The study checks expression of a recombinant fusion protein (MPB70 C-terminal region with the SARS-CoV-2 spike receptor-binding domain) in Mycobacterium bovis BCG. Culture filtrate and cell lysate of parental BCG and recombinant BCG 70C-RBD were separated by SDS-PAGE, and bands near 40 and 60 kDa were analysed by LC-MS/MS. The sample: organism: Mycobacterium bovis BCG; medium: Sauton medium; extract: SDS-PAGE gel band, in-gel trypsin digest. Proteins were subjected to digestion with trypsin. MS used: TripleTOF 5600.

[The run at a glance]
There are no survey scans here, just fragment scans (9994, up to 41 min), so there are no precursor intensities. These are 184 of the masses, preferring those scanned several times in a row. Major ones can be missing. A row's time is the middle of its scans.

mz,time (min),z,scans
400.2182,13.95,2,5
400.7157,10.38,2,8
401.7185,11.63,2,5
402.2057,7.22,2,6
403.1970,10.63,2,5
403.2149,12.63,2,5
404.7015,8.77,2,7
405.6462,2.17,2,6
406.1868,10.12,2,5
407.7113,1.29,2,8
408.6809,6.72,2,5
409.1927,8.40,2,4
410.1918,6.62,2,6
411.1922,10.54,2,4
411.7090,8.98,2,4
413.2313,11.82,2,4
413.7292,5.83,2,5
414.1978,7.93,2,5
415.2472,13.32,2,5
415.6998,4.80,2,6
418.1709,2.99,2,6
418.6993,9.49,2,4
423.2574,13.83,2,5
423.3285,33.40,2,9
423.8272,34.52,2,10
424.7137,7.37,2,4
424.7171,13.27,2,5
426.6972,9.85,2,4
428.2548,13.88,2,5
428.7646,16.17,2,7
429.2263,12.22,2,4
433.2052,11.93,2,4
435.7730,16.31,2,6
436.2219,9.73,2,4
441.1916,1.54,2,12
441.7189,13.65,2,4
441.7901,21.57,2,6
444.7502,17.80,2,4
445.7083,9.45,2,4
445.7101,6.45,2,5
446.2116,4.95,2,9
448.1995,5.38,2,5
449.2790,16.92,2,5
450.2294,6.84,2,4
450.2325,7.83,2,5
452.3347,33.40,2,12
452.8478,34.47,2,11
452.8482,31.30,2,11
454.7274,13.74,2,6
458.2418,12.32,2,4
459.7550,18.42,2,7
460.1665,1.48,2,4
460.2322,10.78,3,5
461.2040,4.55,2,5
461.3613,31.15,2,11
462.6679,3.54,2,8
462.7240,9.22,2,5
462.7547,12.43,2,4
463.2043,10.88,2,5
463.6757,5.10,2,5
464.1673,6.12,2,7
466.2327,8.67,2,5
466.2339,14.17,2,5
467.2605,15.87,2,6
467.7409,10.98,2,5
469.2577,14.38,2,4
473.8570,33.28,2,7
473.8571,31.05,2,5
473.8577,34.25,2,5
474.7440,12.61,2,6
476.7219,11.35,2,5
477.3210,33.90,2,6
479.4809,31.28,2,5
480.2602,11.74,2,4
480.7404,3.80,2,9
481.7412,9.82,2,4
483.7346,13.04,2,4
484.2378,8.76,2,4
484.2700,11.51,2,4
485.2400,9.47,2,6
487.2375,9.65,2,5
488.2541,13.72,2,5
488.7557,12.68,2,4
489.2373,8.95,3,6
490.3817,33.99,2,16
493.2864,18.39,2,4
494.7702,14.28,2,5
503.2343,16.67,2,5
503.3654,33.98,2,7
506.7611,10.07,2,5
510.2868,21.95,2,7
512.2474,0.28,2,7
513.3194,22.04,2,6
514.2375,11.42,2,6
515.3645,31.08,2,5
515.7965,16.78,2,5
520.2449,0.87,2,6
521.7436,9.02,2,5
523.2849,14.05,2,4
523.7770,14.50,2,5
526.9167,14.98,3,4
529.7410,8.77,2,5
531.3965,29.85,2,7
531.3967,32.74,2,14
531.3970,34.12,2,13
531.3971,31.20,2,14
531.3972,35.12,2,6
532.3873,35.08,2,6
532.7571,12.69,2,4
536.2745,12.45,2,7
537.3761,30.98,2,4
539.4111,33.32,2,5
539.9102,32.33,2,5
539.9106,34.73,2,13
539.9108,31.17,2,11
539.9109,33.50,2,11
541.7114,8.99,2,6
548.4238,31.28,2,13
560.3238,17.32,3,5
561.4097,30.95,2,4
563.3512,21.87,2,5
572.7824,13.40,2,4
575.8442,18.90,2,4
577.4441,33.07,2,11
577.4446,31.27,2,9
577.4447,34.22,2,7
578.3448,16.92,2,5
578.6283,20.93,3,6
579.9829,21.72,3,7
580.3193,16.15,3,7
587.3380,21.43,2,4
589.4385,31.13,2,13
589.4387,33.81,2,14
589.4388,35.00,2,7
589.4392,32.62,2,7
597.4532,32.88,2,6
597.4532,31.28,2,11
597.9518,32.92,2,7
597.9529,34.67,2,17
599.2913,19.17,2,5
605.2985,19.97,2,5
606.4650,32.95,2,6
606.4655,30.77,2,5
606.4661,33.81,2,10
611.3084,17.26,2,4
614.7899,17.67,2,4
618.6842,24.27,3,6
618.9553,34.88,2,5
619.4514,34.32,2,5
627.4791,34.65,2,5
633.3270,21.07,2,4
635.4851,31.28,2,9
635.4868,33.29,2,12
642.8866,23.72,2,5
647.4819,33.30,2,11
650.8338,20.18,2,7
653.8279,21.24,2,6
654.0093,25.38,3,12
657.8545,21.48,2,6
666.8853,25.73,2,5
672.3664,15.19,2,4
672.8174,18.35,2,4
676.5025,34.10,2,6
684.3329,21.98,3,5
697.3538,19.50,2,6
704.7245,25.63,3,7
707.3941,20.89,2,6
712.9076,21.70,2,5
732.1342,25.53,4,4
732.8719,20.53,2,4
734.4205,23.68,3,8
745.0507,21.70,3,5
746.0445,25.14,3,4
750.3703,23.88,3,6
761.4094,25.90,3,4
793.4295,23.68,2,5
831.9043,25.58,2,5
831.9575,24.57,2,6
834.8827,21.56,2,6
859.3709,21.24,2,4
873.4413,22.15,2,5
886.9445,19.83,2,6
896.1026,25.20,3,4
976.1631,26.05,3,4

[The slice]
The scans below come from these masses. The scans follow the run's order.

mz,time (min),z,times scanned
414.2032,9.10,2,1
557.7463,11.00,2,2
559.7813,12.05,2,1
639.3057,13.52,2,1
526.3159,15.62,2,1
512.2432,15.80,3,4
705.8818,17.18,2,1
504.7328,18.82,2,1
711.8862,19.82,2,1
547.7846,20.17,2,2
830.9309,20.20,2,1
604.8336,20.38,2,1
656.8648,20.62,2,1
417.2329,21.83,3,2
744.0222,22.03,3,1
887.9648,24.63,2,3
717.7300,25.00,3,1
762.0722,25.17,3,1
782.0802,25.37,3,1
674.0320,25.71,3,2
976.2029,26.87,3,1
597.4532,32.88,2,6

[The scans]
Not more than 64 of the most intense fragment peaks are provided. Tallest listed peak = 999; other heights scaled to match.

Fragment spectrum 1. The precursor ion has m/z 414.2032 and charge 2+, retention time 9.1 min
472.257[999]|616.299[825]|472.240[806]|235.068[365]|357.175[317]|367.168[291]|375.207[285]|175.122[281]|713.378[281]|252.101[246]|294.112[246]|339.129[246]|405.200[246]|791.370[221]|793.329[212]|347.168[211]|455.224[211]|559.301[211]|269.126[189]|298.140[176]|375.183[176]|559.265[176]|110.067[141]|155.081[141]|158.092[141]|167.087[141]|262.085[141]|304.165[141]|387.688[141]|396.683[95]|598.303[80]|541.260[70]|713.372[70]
Shortlist:
1. NPGSPAER	0.99
Fragment annotation: 175.12 y1, 304.17 y2, 375.21 y3, 472.26 y4, 559.30 y5, 616.30 y6, 713.37 y7, 357.18 y7^2, 269.13 b3, 158.09 y1-NH3, 455.22 y4-NH3, 541.26 y5-H2O, 598.30 y6-H2O, 252.10 b3-NH3, 339.13 b4-NH3, 405.20 parent-H2O^2, 155.08 int. PG, 298.14 int. PAE

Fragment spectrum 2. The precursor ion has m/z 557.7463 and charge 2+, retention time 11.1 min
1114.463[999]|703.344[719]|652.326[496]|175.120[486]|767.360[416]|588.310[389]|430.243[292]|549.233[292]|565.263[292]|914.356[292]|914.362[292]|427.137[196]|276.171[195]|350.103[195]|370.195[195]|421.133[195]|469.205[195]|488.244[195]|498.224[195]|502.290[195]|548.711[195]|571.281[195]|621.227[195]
Shortlist:
1. LSM[Oxidation]DSAAM[Oxidation]TR	0.99
Fragment annotation: 175.12 y1, 276.17 y2, 565.26 y5, 652.33 y6, 767.36 y7, 914.36 y8, 430.24 y4-CH4SO, 588.31 y6-CH4SO, 703.34 y7-CH4SO, 549.23 parent-NH3^2, 350.10 int. SM[Oxidation]D

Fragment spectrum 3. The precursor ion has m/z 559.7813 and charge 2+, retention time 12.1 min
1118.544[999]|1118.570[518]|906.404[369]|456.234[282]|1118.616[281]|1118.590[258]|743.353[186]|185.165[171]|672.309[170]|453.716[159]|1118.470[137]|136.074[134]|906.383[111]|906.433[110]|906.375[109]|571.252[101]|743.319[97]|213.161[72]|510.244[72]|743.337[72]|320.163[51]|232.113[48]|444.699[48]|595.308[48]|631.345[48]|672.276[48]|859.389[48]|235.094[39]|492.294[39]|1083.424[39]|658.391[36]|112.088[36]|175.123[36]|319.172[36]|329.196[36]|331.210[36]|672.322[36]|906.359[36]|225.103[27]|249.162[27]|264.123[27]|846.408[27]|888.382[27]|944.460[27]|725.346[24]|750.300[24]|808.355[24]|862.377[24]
Shortlist:
1. VLYATDHSGR	0.99
Fragment annotation: 175.12 y1, 319.17 y3, 456.23 y4, 571.25 y5, 672.31 y6, 743.34 y7, 906.40 y8, 453.72 y8^2, 510.24 y9^2, 213.16 b2, 944.46 b9, 725.35 y7-H2O, 888.38 y8-H2O, 444.70 y8-H2O^2, 185.17 a2, 1118.57 parent, 112.09 R-NH3 immonium, 136.07 Y immonium

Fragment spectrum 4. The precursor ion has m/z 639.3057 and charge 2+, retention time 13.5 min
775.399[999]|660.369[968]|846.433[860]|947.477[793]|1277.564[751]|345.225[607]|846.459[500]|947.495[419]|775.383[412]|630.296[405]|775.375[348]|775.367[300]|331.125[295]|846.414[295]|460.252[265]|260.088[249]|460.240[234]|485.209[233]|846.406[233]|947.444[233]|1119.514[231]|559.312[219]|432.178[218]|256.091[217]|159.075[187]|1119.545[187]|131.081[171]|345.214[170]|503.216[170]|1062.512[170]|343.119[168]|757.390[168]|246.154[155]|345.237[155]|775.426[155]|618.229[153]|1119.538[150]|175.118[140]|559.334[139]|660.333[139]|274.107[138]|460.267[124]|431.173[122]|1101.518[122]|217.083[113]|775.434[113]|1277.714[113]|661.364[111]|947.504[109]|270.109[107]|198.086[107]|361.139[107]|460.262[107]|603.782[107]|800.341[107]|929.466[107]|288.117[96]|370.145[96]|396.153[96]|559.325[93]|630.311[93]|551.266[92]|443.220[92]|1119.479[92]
Shortlist:
1. ASGDTADTVDVAR	0.90
Fragment annotation: 175.12 y1, 246.15 y2, 345.23 y3, 460.25 y4, 559.33 y5, 660.37 y6, 775.40 y7, 846.43 y8, 947.48 y9, 1062.51 y10, 1119.54 y11, 603.78 y12^2, 159.08 b2, 331.13 b4, 432.18 b5, 503.22 b6, 618.23 b7, 443.22 y4-NH3, 757.39 y7-H2O, 929.47 y9-H2O, 1101.52 y11-H2O, 551.27 y11-H2O^2, 198.09 b3-H2O, 485.21 b6-H2O, 800.34 b9-H2O, 131.08 a2, 630.30 parent-H2O^2, 217.08 int. DT, 256.09 int. GDT-H2O, 260.09 int. SGD, 270.11 int. DTA-H2O, 274.11 int. GDT, 288.12 int. DTA, 361.14 int. SGDT, 431.17 int. DTVD, 661.36 y6+i

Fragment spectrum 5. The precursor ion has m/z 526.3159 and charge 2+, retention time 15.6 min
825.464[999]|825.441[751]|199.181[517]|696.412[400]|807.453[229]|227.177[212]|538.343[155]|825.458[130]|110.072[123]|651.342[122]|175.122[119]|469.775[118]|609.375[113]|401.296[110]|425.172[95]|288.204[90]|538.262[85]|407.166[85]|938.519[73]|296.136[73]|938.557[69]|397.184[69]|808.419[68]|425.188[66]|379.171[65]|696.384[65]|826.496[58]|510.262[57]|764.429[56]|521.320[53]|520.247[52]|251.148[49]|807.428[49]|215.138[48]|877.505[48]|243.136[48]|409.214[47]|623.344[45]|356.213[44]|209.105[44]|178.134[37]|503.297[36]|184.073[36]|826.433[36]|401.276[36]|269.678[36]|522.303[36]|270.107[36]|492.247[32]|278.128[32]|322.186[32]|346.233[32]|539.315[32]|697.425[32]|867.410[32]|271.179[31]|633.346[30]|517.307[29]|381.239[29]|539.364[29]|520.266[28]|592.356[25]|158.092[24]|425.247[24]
Shortlist:
1. LIESAHLIR	0.99
Fragment annotation: 175.12 y1, 288.20 y2, 401.30 y3, 538.34 y4, 269.68 y4^2, 609.38 y5, 696.41 y6, 825.46 y7, 938.56 y8, 469.78 y8^2, 227.18 b2, 356.21 b3, 651.34 b6, 764.43 b7, 877.51 b8, 158.09 y1-NH3, 271.18 y2-NH3, 521.32 y4-NH3, 592.36 y5-NH3, 807.45 y7-H2O, 808.42 y7-NH3, 425.25 b4-H2O, 633.35 b6-H2O, 199.18 a2, 623.34 a6, 517.31 parent-H2O^2, 209.11 int. AH, 215.14 int. IE-CO, 243.14 int. IE, 251.15 int. HL, 278.13 int. SAH-H2O, 296.14 int. SAH, 322.19 int. AHL, 409.21 int. SAHL, 425.17 int. ESAH, 110.07 H immonium, 697.43 y6+i

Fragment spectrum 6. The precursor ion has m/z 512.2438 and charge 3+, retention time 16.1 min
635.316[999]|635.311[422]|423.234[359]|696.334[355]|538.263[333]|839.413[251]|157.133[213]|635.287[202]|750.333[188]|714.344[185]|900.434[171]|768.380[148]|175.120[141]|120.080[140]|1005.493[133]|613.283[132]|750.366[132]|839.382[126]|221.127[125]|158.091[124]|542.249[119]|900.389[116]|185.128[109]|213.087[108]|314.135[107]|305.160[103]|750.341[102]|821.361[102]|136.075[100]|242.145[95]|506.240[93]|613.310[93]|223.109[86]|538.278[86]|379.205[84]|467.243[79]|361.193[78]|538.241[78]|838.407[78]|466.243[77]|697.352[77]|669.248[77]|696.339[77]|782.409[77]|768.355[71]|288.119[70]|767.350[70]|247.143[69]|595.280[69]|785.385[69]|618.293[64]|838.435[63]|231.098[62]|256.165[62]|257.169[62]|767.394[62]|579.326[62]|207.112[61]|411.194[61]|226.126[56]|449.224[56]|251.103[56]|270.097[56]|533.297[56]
Shortlist:
1. KSYYATADPDTFR	0.99
Fragment annotation: 175.12 y1, 423.23 y3, 538.26 y4, 635.32 y5, 750.34 y6, 411.19 y7^2, 379.21 b3, 542.25 b4, 613.31 b5, 714.34 b6, 785.39 b7, 158.09 y1-NH3, 305.16 y2-NH3, 618.29 y5-NH3, 361.19 b3-H2O, 595.28 b5-H2O, 696.33 b6-H2O, 768.36 b7-NH3, 506.24 parent-H2O^3, 213.09 int. DP, 223.11 int. SY-CO, 251.10 int. SY, 288.12 int. TAD, 314.14 int. PDT, 120.08 F immonium, 136.08 Y immonium

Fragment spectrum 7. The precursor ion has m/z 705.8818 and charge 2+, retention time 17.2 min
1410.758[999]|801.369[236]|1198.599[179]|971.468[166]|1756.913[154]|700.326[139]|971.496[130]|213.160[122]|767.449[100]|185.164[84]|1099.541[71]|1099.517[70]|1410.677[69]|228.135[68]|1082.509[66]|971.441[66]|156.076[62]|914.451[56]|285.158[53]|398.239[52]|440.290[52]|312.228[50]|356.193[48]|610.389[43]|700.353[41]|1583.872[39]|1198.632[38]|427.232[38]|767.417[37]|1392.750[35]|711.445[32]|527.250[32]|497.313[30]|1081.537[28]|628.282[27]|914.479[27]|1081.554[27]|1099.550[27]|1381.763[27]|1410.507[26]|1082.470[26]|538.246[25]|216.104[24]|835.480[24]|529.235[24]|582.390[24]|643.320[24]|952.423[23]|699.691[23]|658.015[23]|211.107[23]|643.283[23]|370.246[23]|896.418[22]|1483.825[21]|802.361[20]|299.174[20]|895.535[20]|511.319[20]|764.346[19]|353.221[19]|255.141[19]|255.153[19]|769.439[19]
Shortlist:
1. VIVQGITGSEATVH	0.99
Fragment annotation: 156.08 y1, 255.14 y2, 356.19 y3, 427.23 y4, 643.32 y6, 700.33 y7, 801.37 y8, 914.45 y9, 971.47 y10, 1099.54 y11, 1198.60 y12, 213.16 b2, 312.23 b3, 440.29 b4, 497.31 b5, 610.39 b6, 711.45 b7, 538.25 y5-H2O, 896.42 y9-H2O, 1081.54 y11-H2O, 1082.51 y11-NH3, 185.16 a2, 582.39 a6, 1410.76 parent, 285.16 int. VQG, 299.17 int. QGI, 398.24 int. IVQG, 802.36 y8+i

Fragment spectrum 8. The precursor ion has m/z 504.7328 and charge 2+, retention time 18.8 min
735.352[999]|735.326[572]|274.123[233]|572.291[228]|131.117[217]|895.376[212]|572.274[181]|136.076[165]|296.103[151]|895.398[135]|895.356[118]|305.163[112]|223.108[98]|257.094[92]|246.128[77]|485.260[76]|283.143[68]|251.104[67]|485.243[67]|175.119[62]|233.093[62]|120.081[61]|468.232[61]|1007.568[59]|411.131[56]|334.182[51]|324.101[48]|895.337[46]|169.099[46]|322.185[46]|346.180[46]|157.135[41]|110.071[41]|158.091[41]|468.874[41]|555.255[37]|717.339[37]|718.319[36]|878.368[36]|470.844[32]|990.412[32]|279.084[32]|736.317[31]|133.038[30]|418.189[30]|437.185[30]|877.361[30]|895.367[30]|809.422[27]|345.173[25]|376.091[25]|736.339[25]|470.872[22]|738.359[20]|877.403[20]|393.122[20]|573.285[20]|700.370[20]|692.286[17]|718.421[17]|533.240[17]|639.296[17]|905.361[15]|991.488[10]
Shortlist:
1. LC[Carbamidomethyl]YSYFR	0.99
Fragment annotation: 175.12 y1, 322.19 y2, 485.24 y3, 572.29 y4, 735.35 y5, 895.38 y6, 274.12 b2, 437.19 b3, 158.09 y1-NH3, 305.16 y2-NH3, 468.23 y3-NH3, 555.26 y4-NH3, 717.34 y5-H2O, 718.32 y5-NH3, 877.36 y6-H2O, 878.37 y6-NH3, 246.13 a2, 223.11 int. YS-CO, 233.09 int. YS-H2O, 251.10 int. YS, 296.10 int. C[Carbamidomethyl]Y-CO, 324.10 int. C[Carbamidomethyl]Y, 393.12 int. C[Carbamidomethyl]YS-H2O, 411.13 int. C[Carbamidomethyl]YS, 120.08 F immonium, 136.08 Y immonium, 573.29 y4+i

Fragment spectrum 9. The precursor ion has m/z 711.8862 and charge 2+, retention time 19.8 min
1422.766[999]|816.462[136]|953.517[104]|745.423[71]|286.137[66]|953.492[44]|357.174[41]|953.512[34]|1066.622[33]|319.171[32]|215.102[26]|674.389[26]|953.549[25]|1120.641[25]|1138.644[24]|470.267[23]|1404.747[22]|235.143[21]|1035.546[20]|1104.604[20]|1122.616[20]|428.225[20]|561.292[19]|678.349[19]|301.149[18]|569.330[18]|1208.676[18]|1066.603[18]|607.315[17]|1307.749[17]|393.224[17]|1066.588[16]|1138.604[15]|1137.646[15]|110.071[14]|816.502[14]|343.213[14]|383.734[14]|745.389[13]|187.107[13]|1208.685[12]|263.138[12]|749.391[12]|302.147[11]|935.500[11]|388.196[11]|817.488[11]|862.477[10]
Shortlist:
1. DVAALHAALLESGR	0.99
Fragment annotation: 319.17 y3, 561.29 y5, 674.39 y6, 745.42 y7, 816.46 y8, 953.52 y9, 1066.60 y10, 1137.65 y11, 569.33 y11^2, 1208.68 y12, 1307.75 y13, 215.10 b2, 286.14 b3, 357.17 b4, 470.27 b5, 607.32 b6, 678.35 b7, 749.39 b8, 862.48 b9, 1104.60 b11, 302.15 y3-NH3, 935.50 y9-H2O, 1120.64 y11-NH3, 187.11 a2, 1422.77 parent, 393.22 int. AALH, 110.07 H immonium

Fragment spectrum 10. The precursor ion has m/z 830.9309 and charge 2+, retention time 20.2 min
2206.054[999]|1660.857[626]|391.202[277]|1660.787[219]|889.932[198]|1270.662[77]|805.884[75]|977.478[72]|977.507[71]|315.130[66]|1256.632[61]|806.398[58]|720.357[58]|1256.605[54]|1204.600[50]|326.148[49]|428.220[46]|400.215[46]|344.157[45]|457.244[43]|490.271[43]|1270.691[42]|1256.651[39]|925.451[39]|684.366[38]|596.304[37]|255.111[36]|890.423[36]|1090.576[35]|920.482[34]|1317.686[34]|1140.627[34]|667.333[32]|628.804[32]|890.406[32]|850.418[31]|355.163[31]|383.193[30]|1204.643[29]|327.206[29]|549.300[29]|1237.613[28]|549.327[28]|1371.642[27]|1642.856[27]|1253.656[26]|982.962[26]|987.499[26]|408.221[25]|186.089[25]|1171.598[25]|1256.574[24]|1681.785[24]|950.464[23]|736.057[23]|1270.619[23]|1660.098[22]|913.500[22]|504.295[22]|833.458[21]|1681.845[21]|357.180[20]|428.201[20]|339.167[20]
Shortlist:
1. NASAINLGSITEVPM[Oxidation]K	0.99
Fragment annotation: 391.20 y3, 490.27 y4, 720.36 y6, 833.46 y7, 920.48 y8, 977.51 y9, 1090.58 y10, 1204.64 y11, 1317.69 y12, 186.09 b2, 344.16 b4, 457.24 b5, 684.37 b7, 1171.60 b12, 1270.66 b13, 327.21 y3-CH4SO, 913.50 y9-CH4SO, 1140.63 y11-CH4SO, 255.11 b3-H2O, 326.15 b4-H2O, 667.33 b7-NH3, 1253.66 b13-NH3, 1660.86 parent

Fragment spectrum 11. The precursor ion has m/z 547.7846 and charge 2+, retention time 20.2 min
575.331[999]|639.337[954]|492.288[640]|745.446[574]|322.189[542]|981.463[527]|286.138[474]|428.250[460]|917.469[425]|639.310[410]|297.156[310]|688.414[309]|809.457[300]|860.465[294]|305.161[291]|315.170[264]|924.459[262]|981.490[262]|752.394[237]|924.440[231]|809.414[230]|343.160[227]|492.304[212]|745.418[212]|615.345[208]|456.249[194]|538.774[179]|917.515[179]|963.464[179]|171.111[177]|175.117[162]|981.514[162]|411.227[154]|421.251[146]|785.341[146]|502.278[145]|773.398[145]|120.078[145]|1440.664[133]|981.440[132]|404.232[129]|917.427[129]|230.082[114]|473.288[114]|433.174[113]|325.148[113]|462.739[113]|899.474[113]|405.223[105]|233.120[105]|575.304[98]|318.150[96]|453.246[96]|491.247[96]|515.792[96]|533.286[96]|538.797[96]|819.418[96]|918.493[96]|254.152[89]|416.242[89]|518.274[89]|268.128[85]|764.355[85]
Shortlist:
1. LGDGIM[Oxidation]AVFR	0.99
Fragment annotation: 175.12 y1, 322.19 y2, 421.25 y3, 492.29 y4, 639.34 y5, 752.39 y6, 809.41 y7, 405.22 y7^2, 924.46 y8, 462.74 y8^2, 981.49 y9, 491.25 y9^2, 171.11 b2, 286.14 b3, 343.16 b4, 456.25 b5, 773.40 b8, 305.16 y2-NH3, 404.23 y3-NH3, 575.33 y5-CH4SO, 688.41 y6-CH4SO, 860.47 y8-CH4SO, 963.46 y9-H2O, 268.13 b3-H2O, 325.15 b4-H2O, 315.17 a4, 428.25 a5, 515.79 parent-CH4SO^2, 538.77 parent-H2O^2, 318.15 int. GIM[Oxidation], 433.17 int. DGIM[Oxidation], 120.08 F immonium

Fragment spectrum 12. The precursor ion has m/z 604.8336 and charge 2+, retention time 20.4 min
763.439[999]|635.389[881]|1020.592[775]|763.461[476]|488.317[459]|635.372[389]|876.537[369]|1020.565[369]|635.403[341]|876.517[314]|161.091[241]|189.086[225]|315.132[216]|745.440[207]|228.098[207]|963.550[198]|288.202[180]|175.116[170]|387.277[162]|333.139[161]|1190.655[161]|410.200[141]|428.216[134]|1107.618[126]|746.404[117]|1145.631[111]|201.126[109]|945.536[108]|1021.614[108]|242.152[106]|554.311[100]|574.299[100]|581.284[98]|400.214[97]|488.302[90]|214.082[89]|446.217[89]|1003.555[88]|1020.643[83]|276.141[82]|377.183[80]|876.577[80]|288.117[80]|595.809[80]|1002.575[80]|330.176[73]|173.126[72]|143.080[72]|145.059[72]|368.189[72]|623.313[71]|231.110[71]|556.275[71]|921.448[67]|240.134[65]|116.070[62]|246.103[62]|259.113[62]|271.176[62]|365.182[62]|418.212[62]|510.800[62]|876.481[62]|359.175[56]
Shortlist:
1. TSGSLQFTVLR	0.99
Fragment annotation: 175.12 y1, 288.20 y2, 387.28 y3, 488.32 y4, 635.39 y5, 763.44 y6, 876.54 y7, 963.55 y8, 1020.59 y9, 510.80 y9^2, 1107.62 y10, 554.31 y10^2, 189.09 b2, 246.10 b3, 333.14 b4, 446.22 b5, 574.30 b6, 921.45 b9, 271.18 y2-NH3, 745.44 y6-H2O, 746.40 y6-NH3, 945.54 y8-H2O, 1002.58 y9-H2O, 1003.56 y9-NH3, 228.10 b3-H2O, 315.13 b4-H2O, 428.22 b5-H2O, 556.28 b6-H2O, 161.09 a2, 595.81 parent-H2O^2, 145.06 int. SG, 173.13 int. SL-CO, 201.13 int. SL, 242.15 int. LQ, 359.18 int. QFT-H2O, 377.18 int. QFT

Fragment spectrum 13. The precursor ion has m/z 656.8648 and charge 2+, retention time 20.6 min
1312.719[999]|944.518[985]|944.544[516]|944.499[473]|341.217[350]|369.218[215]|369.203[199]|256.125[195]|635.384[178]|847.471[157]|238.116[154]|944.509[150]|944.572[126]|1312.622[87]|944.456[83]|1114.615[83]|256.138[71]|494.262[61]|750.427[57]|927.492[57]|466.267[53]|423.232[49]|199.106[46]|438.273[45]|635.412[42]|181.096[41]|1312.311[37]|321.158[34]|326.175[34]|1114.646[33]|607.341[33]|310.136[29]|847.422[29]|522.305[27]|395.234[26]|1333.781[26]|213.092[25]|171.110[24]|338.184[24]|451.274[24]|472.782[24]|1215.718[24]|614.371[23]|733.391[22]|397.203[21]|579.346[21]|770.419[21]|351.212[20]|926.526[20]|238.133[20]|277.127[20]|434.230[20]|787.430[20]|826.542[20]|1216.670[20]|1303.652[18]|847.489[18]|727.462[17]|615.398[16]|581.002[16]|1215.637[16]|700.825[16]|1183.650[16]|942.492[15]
Shortlist:
1. PTGIPPDLAIYR	0.99
Fragment annotation: 338.18 y2, 451.27 y3, 522.31 y4, 635.38 y5, 750.43 y6, 847.47 y7, 944.52 y8, 472.78 y8^2, 1114.62 y10, 1215.64 y11, 199.11 b2, 256.13 b3, 369.22 b4, 466.27 b5, 321.16 y2-NH3, 434.23 y3-NH3, 733.39 y6-NH3, 926.53 y8-H2O, 927.49 y8-NH3, 181.10 b2-H2O, 238.12 b3-H2O, 351.21 b4-H2O, 171.11 a2, 341.22 a4, 438.27 a5, 1312.72 parent, 310.14 int. PPD, 326.18 int. PDL, 397.20 int. PDLA, 494.26 int. PPDLA, 607.34 int. PPDLAI

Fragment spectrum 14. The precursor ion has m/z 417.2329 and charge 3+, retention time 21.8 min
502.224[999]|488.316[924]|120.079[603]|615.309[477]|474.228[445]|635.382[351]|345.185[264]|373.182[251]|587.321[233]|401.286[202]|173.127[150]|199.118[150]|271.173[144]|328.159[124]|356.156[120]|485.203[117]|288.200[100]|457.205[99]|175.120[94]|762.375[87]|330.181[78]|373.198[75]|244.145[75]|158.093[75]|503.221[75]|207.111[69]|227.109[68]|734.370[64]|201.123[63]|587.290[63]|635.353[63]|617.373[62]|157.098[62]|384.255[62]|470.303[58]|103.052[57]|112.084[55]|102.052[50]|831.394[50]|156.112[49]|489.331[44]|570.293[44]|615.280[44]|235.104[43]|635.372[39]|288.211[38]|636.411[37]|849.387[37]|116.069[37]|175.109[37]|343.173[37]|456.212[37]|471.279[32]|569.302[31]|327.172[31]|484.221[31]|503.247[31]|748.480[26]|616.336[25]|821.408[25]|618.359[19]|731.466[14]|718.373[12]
Shortlist:
1. RSEELFSLLR	0.99
Fragment annotation: 175.12 y1, 288.20 y2, 401.29 y3, 488.32 y4, 635.38 y5, 748.48 y6, 244.15 b2, 373.18 b3, 502.22 b4, 615.31 b5, 762.38 b6, 849.39 b7, 158.09 y1-NH3, 271.17 y2-NH3, 384.26 y3-NH3, 470.30 y4-H2O, 471.28 y4-NH3, 617.37 y5-H2O, 618.36 y5-NH3, 731.47 y6-NH3, 227.11 b2-NH3, 356.16 b3-NH3, 484.22 b4-H2O, 485.20 b4-NH3, 831.39 b7-H2O, 345.19 a3, 474.23 a4, 587.32 a5, 821.41 a7, 173.13 int. SL-CO, 201.12 int. SL, 207.11 int. FS-CO, 235.10 int. FS, 102.05 E immonium, 112.08 R-NH3 immonium, 120.08 F immonium, 503.22 b4+i

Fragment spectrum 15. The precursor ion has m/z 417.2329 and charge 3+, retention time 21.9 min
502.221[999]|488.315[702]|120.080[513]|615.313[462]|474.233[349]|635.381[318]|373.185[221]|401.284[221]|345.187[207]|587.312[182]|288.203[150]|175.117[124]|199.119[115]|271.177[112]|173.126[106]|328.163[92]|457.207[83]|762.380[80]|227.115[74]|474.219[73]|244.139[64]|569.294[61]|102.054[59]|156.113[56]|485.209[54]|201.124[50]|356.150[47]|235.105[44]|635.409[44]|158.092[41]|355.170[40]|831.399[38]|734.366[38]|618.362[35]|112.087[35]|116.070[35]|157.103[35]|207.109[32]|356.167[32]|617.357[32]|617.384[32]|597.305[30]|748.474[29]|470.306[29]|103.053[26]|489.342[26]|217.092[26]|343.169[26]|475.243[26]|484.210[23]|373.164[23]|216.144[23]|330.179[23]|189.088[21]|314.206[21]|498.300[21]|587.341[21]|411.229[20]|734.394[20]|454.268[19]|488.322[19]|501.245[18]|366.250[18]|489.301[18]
Same precursor as scan 14 and at about the same time. The peaks in common include that scan's b5, b6, y1, y2, y3, y4, y5 and y6.
Shortlist:
1. RSEELFSLLR	0.99
Fragment annotation: 175.12 y1, 288.20 y2, 401.28 y3, 488.32 y4, 635.38 y5, 748.47 y6, 244.14 b2, 373.19 b3, 502.22 b4, 615.31 b5, 762.38 b6, 158.09 y1-NH3, 271.18 y2-NH3, 470.31 y4-H2O, 617.38 y5-H2O, 618.36 y5-NH3, 227.12 b2-NH3, 355.17 b3-H2O, 356.15 b3-NH3, 484.21 b4-H2O, 485.21 b4-NH3, 597.31 b5-H2O, 831.40 b7-H2O, 216.14 a2, 345.19 a3, 474.23 a4, 587.31 a5, 734.39 a6, 411.23 parent-H2O^3, 173.13 int. SL-CO, 201.12 int. SL, 207.11 int. FS-CO, 235.11 int. FS, 314.21 int. SLL, 102.05 E immonium, 112.09 R-NH3 immonium, 120.08 F immonium, 475.24 a4+i

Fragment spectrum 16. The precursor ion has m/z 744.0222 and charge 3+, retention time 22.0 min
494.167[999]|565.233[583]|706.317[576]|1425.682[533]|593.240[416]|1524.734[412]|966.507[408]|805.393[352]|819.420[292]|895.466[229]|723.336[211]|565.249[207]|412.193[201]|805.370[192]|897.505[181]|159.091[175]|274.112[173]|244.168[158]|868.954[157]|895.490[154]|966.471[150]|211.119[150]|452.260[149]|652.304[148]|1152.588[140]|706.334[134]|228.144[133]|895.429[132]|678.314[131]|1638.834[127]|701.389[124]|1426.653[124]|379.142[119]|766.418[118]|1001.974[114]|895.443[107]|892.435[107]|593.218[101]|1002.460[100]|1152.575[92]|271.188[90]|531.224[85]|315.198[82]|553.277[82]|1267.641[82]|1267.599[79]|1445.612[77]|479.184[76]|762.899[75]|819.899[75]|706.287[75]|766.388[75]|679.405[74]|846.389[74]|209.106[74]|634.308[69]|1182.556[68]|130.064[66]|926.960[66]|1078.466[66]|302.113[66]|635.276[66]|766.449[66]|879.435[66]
Shortlist:
1. ARC[Trioxidation]DVLVSADWAESNLHAPK	0.90
Fragment annotation: 244.17 y2, 315.20 y3, 452.26 y4, 679.41 y6, 766.42 y7, 895.47 y8, 966.51 y9, 1152.58 y10, 1267.60 y11, 634.31 y11^2, 1425.68 y13, 1524.73 y14, 762.90 y14^2, 819.42 y15^2, 868.95 y16^2, 1001.97 y18^2, 228.14 b2, 379.14 b3, 494.17 b4, 593.24 b5, 706.32 b6, 805.39 b7, 892.44 b8, 1078.47 b10, 211.12 b2-NH3, 531.22 b10-NH3^2, 565.23 a5, 209.11 int. HA, 302.11 int. DW, 479.18 int. C[Trioxidation]DVL, 159.09 W immonium, 1002.46 y18^2+i

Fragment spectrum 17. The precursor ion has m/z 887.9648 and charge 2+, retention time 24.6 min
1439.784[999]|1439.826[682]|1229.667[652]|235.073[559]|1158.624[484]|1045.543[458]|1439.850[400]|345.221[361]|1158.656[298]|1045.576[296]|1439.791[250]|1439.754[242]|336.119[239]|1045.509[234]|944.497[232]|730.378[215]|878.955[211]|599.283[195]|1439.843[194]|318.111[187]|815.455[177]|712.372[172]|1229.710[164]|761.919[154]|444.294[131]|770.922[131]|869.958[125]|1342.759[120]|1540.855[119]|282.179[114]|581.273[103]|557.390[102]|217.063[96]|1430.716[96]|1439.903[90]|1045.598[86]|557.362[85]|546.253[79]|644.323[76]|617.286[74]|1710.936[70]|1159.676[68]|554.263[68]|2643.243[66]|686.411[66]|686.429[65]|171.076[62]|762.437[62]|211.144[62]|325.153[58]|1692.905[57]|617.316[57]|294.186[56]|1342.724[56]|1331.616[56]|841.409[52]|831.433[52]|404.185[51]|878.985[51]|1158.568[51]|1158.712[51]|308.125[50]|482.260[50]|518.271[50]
Shortlist:
1. M[Oxidation]STPLALTEEELVGLR	0.99
Fragment annotation: 345.22 y3, 444.29 y4, 557.39 y5, 686.43 y6, 815.46 y7, 944.50 y8, 1045.54 y9, 1158.62 y10, 1229.67 y11, 1342.76 y12, 1439.83 y13, 1540.86 y14, 770.92 y14^2, 235.07 b2, 336.12 b3, 546.25 b5, 617.29 b6, 730.38 b7, 831.43 b8, 1331.62 b12, 1430.72 b13, 761.92 y14-H2O^2, 762.44 y14-NH3^2, 171.08 b2-CH4SO, 217.06 b2-H2O, 318.11 b3-H2O, 482.26 b5-CH4SO, 599.28 b6-H2O, 712.37 b7-H2O, 308.13 a3, 878.96 parent-H2O^2, 211.14 int. PL, 282.18 int. PLA

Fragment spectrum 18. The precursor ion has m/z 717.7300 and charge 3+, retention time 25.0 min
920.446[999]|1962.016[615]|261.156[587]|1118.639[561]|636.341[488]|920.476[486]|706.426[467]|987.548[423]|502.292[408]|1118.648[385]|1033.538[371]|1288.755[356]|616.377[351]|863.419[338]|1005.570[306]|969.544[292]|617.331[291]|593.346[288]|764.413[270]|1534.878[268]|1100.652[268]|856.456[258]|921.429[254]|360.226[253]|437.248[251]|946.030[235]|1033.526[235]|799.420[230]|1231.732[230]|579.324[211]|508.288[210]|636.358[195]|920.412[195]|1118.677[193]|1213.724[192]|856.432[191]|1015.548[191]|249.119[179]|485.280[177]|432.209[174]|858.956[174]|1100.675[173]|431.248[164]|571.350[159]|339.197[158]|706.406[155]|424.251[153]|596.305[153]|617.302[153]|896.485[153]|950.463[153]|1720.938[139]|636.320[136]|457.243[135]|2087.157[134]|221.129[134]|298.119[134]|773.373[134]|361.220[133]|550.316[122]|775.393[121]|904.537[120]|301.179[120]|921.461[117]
Shortlist:
1. GVSIVHLPTTLLGM[Oxidation]VDAAVGGK	0.99
Fragment annotation: 261.16 y3, 360.23 y4, 431.25 y5, 502.29 y6, 617.33 y7, 863.42 y9, 432.21 y9^2, 920.45 y10, 1033.54 y11, 593.35 b6, 706.43 b7, 904.54 b9, 1005.57 b10, 1118.65 b11, 1231.73 b12, 616.38 b12^2, 1288.76 b13, 1534.88 b15, 1720.94 b17, 896.49 b18^2, 946.03 b19^2, 485.28 y6-NH3, 856.46 y10-CH4SO, 969.54 y11-CH4SO, 1015.55 y11-H2O, 339.20 b4-H2O, 987.55 b10-H2O, 1100.65 b11-H2O, 1213.72 b12-H2O, 437.25 int. SIVH, 921.46 y10+i

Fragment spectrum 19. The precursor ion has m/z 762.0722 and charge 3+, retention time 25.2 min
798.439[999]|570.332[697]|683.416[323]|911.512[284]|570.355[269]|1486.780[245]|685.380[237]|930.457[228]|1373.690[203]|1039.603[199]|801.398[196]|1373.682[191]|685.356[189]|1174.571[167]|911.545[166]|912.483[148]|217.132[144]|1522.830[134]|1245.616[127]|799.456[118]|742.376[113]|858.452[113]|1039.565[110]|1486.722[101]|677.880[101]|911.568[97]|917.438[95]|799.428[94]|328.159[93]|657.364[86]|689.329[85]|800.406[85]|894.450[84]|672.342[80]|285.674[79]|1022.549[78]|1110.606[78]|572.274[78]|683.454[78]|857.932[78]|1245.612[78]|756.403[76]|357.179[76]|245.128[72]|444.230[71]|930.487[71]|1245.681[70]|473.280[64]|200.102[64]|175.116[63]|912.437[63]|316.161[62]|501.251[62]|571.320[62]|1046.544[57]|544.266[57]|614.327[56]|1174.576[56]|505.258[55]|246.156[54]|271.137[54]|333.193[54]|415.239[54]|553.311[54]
Shortlist:
1. AGAAGPFLGSTPFAQIDLPQVAR	0.99
Fragment annotation: 175.12 y1, 246.16 y2, 473.28 y4, 570.33 y5, 285.67 y5^2, 683.42 y6, 798.44 y7, 911.55 y8, 1039.60 y9, 1110.61 y10, 677.88 y12^2, 800.41 y15^2, 930.49 y17^2, 200.10 b3, 271.14 b4, 328.16 b5, 572.27 b7, 685.36 b8, 742.38 b9, 930.46 b11, 1174.58 b13, 1245.62 b14, 1373.68 b15, 1486.78 b16, 553.31 y5-NH3, 1022.55 y9-NH3, 912.44 b11-H2O, 657.36 a8, 756.40 parent-NH3^3, 217.13 int. PF-CO, 245.13 int. PF, 316.16 int. PFA, 357.18 int. QID, 799.46 y7+i

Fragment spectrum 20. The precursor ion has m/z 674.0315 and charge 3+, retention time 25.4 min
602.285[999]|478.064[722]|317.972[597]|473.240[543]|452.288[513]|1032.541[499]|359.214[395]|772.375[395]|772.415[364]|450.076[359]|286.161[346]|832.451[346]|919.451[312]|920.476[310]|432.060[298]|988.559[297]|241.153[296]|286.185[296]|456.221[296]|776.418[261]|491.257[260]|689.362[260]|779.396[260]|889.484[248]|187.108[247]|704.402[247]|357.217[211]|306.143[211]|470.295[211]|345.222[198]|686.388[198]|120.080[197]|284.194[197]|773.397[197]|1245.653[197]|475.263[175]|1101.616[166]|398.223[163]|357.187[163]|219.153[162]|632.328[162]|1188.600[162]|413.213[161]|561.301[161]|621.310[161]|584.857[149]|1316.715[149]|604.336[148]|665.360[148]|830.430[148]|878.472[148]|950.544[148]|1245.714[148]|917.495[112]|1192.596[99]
Shortlist:
1. SVVALAYAGGVLFVAENPSR	0.99
Fragment annotation: 359.21 y3, 473.24 y4, 602.29 y5, 772.38 y7, 919.45 y8, 1032.54 y9, 1188.60 y11, 1245.65 y12, 1316.72 y13, 917.50 y18^2, 187.11 b2, 286.19 b3, 357.22 b4, 470.30 b5, 704.40 b7, 832.45 b9, 889.48 b10, 988.56 b11, 1101.62 b12, 456.22 y4-NH3, 452.29 b5-H2O, 686.39 b7-H2O, 284.19 int. VAL, 306.14 int. AYA, 120.08 F immonium

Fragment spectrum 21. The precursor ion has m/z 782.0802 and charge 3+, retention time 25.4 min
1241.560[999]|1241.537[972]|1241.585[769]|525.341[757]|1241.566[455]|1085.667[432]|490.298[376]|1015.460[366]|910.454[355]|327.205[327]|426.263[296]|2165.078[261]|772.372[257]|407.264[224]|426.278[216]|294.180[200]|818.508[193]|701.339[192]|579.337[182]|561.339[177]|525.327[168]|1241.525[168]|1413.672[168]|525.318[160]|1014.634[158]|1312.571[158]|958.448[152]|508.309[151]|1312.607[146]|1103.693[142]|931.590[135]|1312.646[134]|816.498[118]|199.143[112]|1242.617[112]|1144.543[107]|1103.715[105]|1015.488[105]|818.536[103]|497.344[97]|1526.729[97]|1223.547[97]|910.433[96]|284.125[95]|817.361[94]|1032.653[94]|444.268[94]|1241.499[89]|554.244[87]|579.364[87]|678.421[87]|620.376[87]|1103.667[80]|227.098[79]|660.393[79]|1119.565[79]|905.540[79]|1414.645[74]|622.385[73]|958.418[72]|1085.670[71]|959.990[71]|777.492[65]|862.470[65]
Shortlist:
1. VVQVVPPVITAPEGWAFEYSR	0.99
Fragment annotation: 554.24 y4, 701.34 y5, 772.37 y6, 958.45 y7, 1015.46 y8, 1144.54 y9, 1241.56 y10, 1312.61 y11, 1413.67 y12, 1526.73 y13, 910.45 y16^2, 959.99 y17^2, 199.14 b2, 327.21 b3, 426.28 b4, 525.34 b5, 622.39 b6, 818.51 b8, 931.59 b9, 1032.65 b10, 1103.69 b11, 1223.55 y10-H2O, 508.31 b5-NH3, 1014.63 b10-H2O, 1085.67 b11-H2O, 497.34 a5, 284.13 int. PEG, 294.18 int. VPP, 407.26 int. PPVI

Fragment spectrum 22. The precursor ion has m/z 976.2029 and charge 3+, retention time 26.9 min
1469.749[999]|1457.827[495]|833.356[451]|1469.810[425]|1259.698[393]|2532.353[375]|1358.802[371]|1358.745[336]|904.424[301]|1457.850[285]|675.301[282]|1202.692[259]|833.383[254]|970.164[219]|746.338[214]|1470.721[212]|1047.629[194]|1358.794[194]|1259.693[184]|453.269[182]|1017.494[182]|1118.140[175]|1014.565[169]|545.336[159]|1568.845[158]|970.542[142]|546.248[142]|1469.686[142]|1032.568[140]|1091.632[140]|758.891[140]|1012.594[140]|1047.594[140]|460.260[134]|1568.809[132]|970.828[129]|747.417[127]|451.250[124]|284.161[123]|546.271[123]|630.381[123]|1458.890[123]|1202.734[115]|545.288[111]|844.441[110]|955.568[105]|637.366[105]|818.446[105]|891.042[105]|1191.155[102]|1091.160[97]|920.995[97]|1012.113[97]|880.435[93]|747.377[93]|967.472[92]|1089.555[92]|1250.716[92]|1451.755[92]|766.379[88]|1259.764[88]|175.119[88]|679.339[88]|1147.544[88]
Shortlist:
1. HGAVTPALATLGLGVVPLLELASAEQQDR	0.99
Fragment annotation: 175.12 y1, 546.27 y4, 675.30 y5, 746.34 y6, 833.38 y7, 904.42 y8, 1017.49 y9, 1469.75 y13, 1568.85 y14, 747.42 b8, 818.45 b9, 460.26 b10^2, 1032.57 b11, 545.29 b12^2, 1202.69 b13, 1259.70 b14, 630.38 b14^2, 1358.79 b15, 1457.85 b16, 891.04 b19^2, 955.57 b20^2, 1012.11 b21^2, 1047.63 b22^2, 1091.16 b23^2, 1191.16 b25^2, 1451.76 y13-H2O, 451.25 b10-H2O^2, 1014.57 b11-H2O, 970.16 parent-H2O^3, 970.54 parent-NH3^3, 453.27 int. PLLE

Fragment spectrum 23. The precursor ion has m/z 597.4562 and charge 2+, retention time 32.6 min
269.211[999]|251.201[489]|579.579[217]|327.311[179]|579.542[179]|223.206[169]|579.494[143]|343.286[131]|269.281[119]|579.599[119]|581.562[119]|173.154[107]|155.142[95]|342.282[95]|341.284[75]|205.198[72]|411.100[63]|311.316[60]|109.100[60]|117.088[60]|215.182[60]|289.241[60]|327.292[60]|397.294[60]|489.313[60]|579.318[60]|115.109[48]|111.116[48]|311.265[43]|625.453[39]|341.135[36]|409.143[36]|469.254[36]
Shortlist: none found

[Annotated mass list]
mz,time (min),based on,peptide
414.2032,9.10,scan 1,NPGSPAER
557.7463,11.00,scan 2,LSM[Oxidation]DSAAM[Oxidation]TR
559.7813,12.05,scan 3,VLYATDHSGR
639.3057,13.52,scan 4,ASGDTADTVDVAR
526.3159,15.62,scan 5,LIESAHLIR
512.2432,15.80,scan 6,KSYYATADPDTFR
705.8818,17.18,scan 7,VIVQGITGSEATVH
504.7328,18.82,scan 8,LC[Carbamidomethyl]YSYFR
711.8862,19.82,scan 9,DVAALHAALLESGR
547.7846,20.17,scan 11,LGDGIM[Oxidation]AVFR
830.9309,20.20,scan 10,NASAINLGSITEVPM[Oxidation]K
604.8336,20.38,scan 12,TSGSLQFTVLR
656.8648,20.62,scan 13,PTGIPPDLAIYR
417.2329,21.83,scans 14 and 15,RSEELFSLLR
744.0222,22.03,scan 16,ARC[Trioxidation]DVLVSADWAESNLHAPK
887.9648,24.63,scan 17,M[Oxidation]STPLALTEEELVGLR
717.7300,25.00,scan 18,GVSIVHLPTTLLGM[Oxidation]VDAAVGGK
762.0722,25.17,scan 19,AGAAGPFLGSTPFAQIDLPQVAR
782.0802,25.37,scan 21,VVQVVPPVITAPEGWAFEYSR
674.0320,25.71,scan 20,SVVALAYAGGVLFVAENPSR
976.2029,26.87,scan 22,HGAVTPALATLGLGVVPLLELASAEQQDR
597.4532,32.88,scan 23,unassigned